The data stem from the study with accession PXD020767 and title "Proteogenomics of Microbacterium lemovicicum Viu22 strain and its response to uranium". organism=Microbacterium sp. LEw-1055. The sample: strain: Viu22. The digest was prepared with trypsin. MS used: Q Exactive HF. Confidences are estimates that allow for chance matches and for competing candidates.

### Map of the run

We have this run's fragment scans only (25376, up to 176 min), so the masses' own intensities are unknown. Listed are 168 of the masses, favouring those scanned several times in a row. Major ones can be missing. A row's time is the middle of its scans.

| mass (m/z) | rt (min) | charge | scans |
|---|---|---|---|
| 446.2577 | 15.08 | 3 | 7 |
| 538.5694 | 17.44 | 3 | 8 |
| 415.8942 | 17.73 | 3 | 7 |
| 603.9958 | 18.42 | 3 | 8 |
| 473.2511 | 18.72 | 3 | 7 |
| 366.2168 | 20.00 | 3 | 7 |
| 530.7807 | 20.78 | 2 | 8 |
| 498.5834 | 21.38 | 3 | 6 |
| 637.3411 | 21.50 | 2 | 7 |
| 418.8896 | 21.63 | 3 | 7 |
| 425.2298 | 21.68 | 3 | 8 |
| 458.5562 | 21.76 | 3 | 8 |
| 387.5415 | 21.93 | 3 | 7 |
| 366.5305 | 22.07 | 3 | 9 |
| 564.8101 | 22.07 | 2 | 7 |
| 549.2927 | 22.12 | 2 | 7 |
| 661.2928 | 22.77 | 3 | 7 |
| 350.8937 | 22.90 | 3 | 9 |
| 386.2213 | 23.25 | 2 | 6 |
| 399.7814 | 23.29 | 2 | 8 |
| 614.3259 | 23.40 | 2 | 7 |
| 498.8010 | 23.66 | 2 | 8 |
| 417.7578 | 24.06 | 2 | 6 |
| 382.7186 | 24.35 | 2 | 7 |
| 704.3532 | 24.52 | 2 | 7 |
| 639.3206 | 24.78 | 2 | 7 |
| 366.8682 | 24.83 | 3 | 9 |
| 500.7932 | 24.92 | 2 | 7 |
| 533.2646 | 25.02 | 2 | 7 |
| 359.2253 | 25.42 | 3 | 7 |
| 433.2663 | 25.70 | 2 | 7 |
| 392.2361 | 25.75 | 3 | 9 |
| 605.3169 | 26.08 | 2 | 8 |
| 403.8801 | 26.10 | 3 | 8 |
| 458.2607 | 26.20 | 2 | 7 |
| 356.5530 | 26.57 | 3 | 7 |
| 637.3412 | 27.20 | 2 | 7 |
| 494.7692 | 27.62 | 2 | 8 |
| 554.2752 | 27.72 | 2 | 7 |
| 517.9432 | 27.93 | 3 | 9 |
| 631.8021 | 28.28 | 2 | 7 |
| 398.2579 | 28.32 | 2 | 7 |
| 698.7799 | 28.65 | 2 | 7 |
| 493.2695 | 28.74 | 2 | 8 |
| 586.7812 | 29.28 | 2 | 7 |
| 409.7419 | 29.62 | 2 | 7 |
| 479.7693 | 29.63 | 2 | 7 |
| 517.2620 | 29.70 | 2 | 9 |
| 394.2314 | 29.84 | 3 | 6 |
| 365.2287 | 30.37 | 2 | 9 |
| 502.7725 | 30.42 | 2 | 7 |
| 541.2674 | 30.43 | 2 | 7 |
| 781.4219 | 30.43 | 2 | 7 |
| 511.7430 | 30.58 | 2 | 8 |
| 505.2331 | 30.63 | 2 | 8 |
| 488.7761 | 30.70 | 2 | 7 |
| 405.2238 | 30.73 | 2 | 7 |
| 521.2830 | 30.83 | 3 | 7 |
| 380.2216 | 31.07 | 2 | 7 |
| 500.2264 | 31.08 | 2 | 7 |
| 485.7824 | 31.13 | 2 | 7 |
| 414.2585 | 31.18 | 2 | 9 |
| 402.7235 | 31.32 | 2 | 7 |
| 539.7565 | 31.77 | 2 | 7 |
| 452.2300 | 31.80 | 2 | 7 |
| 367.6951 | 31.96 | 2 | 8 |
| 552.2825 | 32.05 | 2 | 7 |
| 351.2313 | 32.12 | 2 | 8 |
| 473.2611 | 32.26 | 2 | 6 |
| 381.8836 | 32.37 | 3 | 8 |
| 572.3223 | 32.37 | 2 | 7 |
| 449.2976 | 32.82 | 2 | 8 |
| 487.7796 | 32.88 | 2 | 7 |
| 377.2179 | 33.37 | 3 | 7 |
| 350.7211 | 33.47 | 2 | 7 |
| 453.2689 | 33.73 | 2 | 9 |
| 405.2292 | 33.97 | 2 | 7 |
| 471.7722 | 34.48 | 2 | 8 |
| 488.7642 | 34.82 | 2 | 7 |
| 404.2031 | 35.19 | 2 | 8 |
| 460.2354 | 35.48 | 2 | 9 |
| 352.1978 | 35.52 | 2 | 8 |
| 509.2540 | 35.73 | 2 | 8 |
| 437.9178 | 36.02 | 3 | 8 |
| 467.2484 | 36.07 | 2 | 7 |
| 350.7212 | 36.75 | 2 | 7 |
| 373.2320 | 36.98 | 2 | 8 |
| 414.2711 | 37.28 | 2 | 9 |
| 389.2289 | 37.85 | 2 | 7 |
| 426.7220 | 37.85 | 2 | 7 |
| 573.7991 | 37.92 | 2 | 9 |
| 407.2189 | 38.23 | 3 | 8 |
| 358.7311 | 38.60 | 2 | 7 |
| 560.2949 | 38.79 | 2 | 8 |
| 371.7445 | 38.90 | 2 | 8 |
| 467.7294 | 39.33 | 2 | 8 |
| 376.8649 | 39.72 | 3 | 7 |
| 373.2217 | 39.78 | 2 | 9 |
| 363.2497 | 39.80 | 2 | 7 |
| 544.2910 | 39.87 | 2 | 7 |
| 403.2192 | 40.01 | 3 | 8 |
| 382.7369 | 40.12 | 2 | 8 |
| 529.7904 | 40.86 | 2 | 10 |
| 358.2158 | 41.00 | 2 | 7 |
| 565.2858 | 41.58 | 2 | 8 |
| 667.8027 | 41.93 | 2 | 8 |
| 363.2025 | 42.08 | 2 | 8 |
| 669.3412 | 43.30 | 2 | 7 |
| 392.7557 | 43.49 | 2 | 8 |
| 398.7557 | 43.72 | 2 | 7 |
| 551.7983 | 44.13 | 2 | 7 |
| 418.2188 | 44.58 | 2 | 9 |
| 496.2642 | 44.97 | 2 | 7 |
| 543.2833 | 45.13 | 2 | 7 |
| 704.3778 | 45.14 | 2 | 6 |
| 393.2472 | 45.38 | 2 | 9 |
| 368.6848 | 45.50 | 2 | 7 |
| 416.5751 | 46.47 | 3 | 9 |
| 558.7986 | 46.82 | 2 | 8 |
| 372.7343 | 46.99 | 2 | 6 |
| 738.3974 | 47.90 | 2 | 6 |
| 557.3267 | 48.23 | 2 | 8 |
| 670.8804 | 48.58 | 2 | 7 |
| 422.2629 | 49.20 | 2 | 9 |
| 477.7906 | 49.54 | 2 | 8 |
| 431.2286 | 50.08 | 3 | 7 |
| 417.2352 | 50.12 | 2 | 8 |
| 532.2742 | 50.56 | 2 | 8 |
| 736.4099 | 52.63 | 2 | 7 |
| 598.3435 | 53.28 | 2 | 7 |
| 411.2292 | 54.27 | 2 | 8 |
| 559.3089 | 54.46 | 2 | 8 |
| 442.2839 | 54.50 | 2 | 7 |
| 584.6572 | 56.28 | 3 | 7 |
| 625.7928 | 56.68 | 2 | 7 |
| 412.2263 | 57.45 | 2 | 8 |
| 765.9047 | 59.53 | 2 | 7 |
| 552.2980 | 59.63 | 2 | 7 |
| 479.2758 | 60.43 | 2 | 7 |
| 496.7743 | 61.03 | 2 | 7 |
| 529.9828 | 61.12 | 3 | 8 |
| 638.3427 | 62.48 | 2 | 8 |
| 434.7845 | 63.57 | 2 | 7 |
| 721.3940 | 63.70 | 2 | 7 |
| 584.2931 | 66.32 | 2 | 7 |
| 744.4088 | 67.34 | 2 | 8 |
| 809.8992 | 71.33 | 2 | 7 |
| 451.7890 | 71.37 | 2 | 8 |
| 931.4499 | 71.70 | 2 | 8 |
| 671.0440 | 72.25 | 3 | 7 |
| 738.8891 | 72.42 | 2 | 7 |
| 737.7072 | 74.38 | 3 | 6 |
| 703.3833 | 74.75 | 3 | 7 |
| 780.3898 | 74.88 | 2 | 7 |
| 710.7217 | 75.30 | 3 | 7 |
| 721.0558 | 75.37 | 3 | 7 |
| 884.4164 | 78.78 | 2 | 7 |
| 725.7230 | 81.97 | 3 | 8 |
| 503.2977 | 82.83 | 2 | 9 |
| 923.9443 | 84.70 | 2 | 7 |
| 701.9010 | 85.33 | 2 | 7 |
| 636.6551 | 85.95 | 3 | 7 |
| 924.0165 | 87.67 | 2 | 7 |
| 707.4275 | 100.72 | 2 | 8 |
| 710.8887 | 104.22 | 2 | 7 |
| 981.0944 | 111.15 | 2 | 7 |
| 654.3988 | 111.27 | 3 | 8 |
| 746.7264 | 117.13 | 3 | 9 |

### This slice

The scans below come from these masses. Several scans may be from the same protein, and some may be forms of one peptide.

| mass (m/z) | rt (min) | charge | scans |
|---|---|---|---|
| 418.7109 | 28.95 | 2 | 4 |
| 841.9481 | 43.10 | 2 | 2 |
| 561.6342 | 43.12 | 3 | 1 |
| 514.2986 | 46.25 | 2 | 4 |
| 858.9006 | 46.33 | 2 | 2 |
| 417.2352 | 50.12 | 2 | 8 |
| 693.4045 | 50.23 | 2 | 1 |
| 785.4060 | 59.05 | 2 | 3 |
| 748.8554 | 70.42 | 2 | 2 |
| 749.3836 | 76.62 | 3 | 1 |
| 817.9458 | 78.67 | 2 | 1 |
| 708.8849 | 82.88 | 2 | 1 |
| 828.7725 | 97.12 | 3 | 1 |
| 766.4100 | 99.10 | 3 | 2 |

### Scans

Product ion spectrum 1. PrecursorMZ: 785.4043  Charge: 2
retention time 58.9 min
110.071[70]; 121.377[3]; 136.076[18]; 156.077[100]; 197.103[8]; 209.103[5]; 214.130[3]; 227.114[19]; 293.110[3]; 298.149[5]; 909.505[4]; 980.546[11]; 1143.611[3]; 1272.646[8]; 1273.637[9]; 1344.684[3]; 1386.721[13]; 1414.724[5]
Top hit: GRVPASVIEAYEAAH
Estimated confidence: 0.99
Identified fragments: imm H (110.071) | imm Y (136.076) | y1 (156.077) | b2-NH3 (197.103) | y2-H2O (209.103) | b2 (214.130) | y2 (227.114) | int. YE (293.110) | y3 (298.149) | b9 (909.505) | b10 (980.546) | b11 (1143.611) | b12 (1272.646) | a14 (1386.721) | b14 (1414.724)

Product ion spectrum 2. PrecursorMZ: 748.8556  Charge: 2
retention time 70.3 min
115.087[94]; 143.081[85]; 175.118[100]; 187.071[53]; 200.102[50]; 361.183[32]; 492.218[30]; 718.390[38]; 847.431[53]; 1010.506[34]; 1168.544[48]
Top hit: AAGEGTYELIMGER
Estimated confidence: 0.99
Identified fragments: a2 (115.087) | b2 (143.081) | y1 (175.118) | int. GE (187.071) | b3 (200.102) | y3 (361.183) | y4 (492.218) | y6 (718.390) | y7 (847.431)

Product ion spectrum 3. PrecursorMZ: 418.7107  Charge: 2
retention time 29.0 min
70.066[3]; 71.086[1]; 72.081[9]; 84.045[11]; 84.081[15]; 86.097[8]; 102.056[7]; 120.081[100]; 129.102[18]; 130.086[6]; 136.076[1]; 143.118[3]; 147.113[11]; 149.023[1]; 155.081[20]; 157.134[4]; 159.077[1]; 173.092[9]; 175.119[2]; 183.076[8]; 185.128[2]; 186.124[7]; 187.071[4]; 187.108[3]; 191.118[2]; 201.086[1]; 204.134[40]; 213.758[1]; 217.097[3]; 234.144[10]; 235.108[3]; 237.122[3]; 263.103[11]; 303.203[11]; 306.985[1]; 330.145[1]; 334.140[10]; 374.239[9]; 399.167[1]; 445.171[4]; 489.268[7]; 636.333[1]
Top hit: EAFDAVGK
Estimated confidence: 0.99
Identified fragments: imm V (72.081) | imm E-H2O (84.045) | imm K-NH3 (84.081) | a1 (102.056) | imm F (120.081) | y1-H2O (129.102) | y1-NH3 (130.086) | y1 (147.113) | int. DA-CO (159.077) | a2 (173.092) | b2-H2O (183.076) | y2-H2O (186.124) | int. DA (187.071) | y2-NH3 (187.108) | b2 (201.086) | y2 (204.134) | int. FD-CO (235.108) | int. FD (263.103) | y3 (303.203) | b3-H2O (330.145) | int. AFD (334.140) | y4 (374.239) | b4-H2O (445.171) | y5 (489.268) | y6 (636.333)

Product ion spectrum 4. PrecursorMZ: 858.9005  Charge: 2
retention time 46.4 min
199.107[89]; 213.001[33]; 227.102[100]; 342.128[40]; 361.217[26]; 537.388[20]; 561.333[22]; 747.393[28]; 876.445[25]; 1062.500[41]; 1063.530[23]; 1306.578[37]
Top hit: LAPEDEGEEGESISVR
Estimated confidence: 0.90
Identified fragments: int. PED (342.128) | y3 (361.217) | y5 (561.333) | y7 (747.393) | y8 (876.445) | y10 (1062.500) | y12 (1306.578)

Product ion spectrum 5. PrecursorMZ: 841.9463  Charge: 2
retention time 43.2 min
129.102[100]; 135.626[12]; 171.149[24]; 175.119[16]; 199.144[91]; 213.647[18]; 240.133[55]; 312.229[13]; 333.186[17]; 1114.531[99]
Top hit: VVIEKPFGHDLDSAR
Estimated confidence: 0.90
Identified fragments: a2 (171.149) | y1 (175.119) | b2 (199.144) | b3 (312.229) | y3 (333.186) | y10 (1114.531)

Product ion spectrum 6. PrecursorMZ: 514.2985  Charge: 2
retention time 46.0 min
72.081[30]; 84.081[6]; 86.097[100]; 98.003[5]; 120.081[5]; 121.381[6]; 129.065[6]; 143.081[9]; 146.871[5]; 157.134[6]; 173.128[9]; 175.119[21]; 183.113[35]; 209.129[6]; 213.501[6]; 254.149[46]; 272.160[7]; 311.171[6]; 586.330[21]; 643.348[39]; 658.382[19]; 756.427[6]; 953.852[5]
Top hit: LSALGPGGLSR
Estimated confidence: 0.90
Protein: DNA-directed RNA polymerase subunit beta (rpoB, A0A4Y3QKB9, Microbacterium testaceum)
Identified fragments: imm L/I (86.097) | a2 (173.128) | y1 (175.119) | b2-H2O (183.113) | b3-H2O (254.149) | b3 (272.160) | y6 (586.330) | y7 (643.348)

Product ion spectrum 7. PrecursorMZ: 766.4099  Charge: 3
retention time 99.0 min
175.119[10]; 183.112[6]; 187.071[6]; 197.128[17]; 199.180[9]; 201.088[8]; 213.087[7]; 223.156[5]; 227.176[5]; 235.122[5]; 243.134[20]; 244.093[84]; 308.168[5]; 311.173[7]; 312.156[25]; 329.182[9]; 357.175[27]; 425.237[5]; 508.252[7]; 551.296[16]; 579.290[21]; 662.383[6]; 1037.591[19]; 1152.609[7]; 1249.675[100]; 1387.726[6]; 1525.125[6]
Top hit: GGELLAEAGLHPDVLYTSVLSR
Estimated confidence: 0.90
Identified fragments: y1 (175.119) | int. GE (187.071) | int. LL-CO (199.180) | int. AE (201.088) | int. PD (213.087) | int. LL (227.176) | int. EL (243.134) | b3 (244.093) | int. GLH (308.168) | int. PDV (312.156) | a4 (329.182) | b4 (357.175) | int. PDVL (425.237) | y6 (662.383) | y9 (1037.591) | y10 (1152.609) | y11 (1249.675)

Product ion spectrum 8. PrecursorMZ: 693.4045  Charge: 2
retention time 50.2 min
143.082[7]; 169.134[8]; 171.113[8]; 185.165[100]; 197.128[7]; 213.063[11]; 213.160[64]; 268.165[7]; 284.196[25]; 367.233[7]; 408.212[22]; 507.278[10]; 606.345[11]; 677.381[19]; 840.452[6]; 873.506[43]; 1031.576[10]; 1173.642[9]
Top hit: LVAAGTPVAVVSSSK
Estimated confidence: 0.99
Identified fragments: int. AA (143.082) | int. PV-CO (169.134) | int. VA (171.113) | a2 (185.165) | int. PV (197.128) | b2 (213.160) | int. PVA (268.165) | b3 (284.196) | int. PVAV (367.233) | y4 (408.212) | y5 (507.278) | y6 (606.345) | y7 (677.381) | y9 (873.506) | y11 (1031.576) | y13 (1173.642)

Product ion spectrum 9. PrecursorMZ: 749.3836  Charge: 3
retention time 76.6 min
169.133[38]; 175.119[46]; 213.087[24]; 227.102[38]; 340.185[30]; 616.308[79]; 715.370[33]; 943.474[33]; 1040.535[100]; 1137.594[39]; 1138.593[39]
Top hit: GGSTALAPDPELPPVEVPQSER
Estimated confidence: 0.90
Identified fragments: y1 (175.119) | int. PD (213.087) | int. PE (227.102) | int. PEL (340.185) | y5 (616.308) | y6 (715.370) | y8 (943.474) | y9 (1040.535) | y10 (1137.594) | y10 iso1 (1138.593)

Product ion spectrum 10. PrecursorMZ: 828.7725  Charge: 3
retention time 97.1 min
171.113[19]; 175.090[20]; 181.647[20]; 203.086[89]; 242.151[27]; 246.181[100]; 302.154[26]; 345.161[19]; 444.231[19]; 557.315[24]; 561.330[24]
Top hit: AMVAALLGDTPSTLRDVPDISDVK
Estimated confidence: 0.90
Identified fragments: int. VA (171.113) | a2 (175.090) | b2 (203.086) | int. VAA (242.151) | y2 (246.181) | b3 (302.154) | b5 (444.231) | b6 (557.315) | y5 (561.330)

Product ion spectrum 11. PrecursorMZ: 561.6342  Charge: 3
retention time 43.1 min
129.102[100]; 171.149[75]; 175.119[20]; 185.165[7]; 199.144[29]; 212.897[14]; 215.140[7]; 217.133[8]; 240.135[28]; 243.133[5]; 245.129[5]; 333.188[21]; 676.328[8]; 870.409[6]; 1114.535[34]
The same neutral mass as scan 5, in a different charge state and at about the same time. Recurring here: that scan's b2, y1, y3 and y10.
Top hit: VVIEKPFGHDLDSAR
Estimated confidence: 0.90
Identified fragments: a2 (171.149) | y1 (175.119) | b2 (199.144) | int. IE-CO (215.140) | int. PF-CO (217.133) | int. IE (243.133) | int. PF (245.129) | y3 (333.188) | y6 (676.328) | y8 (870.409) | y10 (1114.535)

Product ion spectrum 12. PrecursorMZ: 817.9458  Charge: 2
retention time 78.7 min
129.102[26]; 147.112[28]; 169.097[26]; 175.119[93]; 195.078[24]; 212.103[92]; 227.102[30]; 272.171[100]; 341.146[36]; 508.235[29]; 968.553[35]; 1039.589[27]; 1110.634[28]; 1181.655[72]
Top hit: NPELAAAAQAALIEPR
Estimated confidence: 0.99
Identified fragments: y1 (175.119) | b2-NH3 (195.078) | b2 (212.103) | int. PE (227.102) | y2 (272.171) | b3 (341.146) | b5-NH3 (508.235) | y9 (968.553) | y10 (1039.589) | y11 (1110.634) | y12 (1181.655)

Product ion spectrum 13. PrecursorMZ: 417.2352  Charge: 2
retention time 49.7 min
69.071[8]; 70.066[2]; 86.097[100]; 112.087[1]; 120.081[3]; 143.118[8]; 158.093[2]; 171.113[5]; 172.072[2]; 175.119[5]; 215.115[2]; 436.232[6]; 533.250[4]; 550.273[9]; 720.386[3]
Top hit: IGINGFGR
Estimated confidence: 0.99
Protein: Glyceraldehyde-3-phosphate dehydrogenase (NS220_03895, A0A147F0M0, Microbacterium testaceum)
Identified fragments: imm L/I (86.097) | imm R-NH3 (112.087) | imm F (120.081) | a2 (143.118) | y1-NH3 (158.093) | b2 (171.113) | int. NG (172.072) | y1 (175.119) | y2-NH3 (215.115) | y4 (436.232) | y5-NH3 (533.250) | y5 (550.273) | y7 (720.386)

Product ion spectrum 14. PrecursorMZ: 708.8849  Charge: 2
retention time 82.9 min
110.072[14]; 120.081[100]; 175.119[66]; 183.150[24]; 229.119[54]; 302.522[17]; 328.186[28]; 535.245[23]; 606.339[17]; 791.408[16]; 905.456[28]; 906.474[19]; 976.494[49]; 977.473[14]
Top hit: IDVLANNAGGIFGR
Estimated confidence: 0.99
Identified fragments: imm F (120.081) | y1 (175.119) | b2 (229.119) | b3 (328.186) | y6 (606.339) | y8 (791.408) | y9 (905.456) | y10 (976.494)

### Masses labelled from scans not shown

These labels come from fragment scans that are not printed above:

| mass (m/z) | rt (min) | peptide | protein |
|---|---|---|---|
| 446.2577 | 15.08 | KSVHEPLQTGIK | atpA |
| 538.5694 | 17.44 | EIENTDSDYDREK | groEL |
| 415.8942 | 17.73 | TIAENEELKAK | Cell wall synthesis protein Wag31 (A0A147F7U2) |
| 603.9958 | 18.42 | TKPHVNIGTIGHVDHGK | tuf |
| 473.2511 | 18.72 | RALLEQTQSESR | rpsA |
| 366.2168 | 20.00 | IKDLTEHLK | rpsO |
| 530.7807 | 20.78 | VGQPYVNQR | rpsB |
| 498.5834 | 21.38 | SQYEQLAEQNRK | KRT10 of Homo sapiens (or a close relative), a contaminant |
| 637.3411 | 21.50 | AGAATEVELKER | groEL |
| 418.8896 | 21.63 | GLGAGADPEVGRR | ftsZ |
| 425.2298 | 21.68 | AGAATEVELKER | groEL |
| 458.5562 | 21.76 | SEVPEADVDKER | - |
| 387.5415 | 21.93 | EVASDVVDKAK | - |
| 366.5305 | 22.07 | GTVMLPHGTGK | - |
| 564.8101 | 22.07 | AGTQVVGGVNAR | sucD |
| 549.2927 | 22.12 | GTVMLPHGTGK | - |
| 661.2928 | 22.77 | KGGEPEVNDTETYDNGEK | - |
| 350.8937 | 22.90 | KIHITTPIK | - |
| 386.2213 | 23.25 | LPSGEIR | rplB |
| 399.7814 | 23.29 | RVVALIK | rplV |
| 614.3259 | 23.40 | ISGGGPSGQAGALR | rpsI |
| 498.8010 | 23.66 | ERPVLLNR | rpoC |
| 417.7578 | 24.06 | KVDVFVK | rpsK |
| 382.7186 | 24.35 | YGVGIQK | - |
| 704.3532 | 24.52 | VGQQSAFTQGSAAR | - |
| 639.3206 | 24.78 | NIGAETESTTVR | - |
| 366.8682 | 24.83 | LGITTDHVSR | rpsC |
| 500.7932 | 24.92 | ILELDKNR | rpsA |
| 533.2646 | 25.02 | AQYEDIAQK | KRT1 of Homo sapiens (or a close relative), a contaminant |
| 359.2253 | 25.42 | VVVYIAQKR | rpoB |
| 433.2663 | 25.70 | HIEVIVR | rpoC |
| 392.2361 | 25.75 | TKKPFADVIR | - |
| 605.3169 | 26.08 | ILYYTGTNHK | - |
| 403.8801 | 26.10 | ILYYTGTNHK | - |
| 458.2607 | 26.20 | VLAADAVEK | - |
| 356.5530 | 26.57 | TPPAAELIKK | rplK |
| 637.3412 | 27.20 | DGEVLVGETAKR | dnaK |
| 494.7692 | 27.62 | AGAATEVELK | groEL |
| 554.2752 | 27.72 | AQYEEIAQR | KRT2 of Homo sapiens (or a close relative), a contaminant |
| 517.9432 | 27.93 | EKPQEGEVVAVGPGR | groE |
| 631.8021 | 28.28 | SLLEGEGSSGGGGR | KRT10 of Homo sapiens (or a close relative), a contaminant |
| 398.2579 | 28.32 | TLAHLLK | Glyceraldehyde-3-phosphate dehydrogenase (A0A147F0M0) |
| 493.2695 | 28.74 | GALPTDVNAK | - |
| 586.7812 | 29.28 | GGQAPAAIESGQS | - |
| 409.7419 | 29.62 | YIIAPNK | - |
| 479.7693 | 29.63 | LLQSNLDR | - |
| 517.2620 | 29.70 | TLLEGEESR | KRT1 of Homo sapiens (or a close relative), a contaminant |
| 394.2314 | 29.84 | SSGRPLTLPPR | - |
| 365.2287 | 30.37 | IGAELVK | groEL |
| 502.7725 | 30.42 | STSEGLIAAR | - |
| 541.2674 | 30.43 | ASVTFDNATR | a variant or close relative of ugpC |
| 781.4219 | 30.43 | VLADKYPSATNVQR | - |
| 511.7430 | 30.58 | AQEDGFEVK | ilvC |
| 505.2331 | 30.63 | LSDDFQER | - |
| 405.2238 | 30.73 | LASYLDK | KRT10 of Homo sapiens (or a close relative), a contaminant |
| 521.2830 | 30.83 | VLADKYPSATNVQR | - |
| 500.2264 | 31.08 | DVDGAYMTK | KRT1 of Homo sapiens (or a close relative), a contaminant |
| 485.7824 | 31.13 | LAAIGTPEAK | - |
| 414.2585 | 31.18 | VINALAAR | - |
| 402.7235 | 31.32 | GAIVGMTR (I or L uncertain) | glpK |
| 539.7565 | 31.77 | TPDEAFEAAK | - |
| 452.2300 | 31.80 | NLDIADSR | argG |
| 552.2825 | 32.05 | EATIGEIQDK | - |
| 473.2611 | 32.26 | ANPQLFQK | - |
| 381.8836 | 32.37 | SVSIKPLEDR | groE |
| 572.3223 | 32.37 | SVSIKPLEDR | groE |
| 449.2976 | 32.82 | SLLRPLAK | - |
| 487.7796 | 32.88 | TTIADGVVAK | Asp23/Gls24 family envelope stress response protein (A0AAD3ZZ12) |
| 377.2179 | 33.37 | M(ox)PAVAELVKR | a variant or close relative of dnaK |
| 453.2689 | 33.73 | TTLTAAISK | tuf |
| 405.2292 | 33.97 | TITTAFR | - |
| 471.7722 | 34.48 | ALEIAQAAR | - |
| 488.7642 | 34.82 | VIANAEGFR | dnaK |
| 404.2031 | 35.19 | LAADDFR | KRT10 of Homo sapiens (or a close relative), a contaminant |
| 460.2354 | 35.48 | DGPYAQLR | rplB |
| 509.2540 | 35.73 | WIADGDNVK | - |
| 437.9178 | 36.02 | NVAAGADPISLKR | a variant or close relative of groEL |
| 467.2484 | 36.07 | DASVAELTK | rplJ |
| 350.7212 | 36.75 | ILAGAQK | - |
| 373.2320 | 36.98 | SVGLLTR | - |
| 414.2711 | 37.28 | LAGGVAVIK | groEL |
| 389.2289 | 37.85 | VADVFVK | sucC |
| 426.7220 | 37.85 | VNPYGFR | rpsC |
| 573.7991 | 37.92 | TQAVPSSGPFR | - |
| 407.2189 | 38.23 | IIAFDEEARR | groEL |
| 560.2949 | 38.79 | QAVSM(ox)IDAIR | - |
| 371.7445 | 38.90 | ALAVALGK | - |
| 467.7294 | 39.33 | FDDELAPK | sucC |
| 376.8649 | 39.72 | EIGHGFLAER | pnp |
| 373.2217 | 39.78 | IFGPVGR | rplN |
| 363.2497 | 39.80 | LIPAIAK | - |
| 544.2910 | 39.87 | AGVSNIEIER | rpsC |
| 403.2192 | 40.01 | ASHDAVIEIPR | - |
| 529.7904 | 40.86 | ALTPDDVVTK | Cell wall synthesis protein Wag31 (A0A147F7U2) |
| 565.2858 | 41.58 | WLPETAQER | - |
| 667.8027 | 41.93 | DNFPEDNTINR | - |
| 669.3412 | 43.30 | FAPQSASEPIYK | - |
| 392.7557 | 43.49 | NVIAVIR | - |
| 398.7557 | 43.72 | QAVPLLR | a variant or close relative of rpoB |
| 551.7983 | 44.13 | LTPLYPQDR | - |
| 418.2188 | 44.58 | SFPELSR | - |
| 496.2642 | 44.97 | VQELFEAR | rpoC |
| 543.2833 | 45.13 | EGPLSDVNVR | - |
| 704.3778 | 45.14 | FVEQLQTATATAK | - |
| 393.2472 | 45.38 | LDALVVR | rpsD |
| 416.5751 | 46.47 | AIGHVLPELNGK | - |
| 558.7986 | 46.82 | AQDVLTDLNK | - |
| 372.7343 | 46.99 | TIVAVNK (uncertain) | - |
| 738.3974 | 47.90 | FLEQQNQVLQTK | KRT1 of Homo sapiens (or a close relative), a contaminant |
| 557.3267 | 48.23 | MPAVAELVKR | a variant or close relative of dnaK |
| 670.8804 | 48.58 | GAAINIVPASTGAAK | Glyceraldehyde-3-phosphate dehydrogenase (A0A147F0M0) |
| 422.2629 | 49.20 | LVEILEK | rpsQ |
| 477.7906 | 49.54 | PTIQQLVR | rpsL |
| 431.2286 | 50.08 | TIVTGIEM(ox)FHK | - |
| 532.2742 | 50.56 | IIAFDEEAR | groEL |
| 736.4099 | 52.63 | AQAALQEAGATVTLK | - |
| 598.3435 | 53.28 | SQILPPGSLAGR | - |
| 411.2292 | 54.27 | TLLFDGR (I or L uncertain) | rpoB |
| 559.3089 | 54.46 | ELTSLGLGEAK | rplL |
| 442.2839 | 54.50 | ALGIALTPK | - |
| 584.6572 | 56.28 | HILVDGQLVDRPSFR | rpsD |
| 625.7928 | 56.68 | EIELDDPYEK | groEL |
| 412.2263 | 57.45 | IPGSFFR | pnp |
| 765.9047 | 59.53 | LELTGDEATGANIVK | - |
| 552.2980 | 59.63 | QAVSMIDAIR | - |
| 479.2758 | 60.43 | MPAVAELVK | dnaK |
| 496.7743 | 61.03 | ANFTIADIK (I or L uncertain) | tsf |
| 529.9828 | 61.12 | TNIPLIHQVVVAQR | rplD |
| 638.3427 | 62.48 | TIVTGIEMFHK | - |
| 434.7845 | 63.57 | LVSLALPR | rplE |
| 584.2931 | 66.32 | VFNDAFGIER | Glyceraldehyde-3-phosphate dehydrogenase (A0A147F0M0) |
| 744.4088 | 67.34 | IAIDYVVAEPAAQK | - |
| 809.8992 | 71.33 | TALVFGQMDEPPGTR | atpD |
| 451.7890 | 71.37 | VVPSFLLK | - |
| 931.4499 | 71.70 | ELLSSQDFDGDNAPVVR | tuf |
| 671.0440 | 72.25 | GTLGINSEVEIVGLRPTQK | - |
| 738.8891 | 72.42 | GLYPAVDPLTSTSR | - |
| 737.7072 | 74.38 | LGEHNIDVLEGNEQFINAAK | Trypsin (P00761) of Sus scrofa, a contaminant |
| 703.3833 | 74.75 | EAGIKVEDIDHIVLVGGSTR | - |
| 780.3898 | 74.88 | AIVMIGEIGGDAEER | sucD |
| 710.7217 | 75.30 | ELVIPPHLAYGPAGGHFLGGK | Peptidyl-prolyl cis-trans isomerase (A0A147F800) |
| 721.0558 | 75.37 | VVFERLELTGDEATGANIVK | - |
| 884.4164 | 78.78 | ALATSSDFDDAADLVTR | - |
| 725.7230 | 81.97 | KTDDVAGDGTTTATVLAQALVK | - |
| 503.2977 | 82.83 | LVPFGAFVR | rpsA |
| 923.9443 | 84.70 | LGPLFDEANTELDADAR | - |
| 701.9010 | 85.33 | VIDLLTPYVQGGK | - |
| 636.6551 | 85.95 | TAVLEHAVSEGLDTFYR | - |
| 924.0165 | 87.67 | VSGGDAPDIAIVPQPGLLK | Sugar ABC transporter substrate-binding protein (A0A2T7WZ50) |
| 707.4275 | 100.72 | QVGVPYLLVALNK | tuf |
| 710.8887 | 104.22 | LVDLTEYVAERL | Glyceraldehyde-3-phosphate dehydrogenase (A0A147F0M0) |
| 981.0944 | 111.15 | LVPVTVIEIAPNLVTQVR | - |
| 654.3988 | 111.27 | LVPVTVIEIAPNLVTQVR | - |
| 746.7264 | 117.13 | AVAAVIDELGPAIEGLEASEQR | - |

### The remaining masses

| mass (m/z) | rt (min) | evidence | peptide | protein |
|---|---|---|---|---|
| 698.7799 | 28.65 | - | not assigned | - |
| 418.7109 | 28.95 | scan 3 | EAFDAVGK | - |
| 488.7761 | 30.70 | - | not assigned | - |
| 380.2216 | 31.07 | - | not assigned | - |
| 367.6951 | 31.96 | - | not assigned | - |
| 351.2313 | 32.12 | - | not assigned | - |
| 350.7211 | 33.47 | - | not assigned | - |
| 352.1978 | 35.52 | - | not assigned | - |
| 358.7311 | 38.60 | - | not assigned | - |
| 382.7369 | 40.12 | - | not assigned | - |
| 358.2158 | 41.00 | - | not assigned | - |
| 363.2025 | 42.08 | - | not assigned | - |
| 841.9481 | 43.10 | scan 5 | VVIEKPFGHDLDSAR | - |
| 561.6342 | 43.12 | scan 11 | VVIEKPFGHDLDSAR | - |
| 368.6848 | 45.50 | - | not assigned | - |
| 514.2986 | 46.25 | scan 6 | LSALGPGGLSR | rpoB |
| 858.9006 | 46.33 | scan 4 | LAPEDEGEEGESISVR | - |
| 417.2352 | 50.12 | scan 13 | IGINGFGR | Glyceraldehyde-3-phosphate dehydrogenase (A0A147F0M0) |
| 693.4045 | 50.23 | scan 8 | LVAAGTPVAVVSSSK | - |
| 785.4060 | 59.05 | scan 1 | GRVPASVIEAYEAAH | - |
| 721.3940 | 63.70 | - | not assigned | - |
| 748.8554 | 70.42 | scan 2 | AAGEGTYELIMGER | - |
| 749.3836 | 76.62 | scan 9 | GGSTALAPDPELPPVEVPQSER | - |
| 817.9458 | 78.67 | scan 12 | NPELAAAAQAALIEPR | - |
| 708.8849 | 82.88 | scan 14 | IDVLANNAGGIFGR | - |
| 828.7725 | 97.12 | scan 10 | AMVAALLGDTPSTLRDVPDISDVK | - |
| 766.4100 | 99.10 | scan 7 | GGELLAEAGLHPDVLYTSVLSR | - |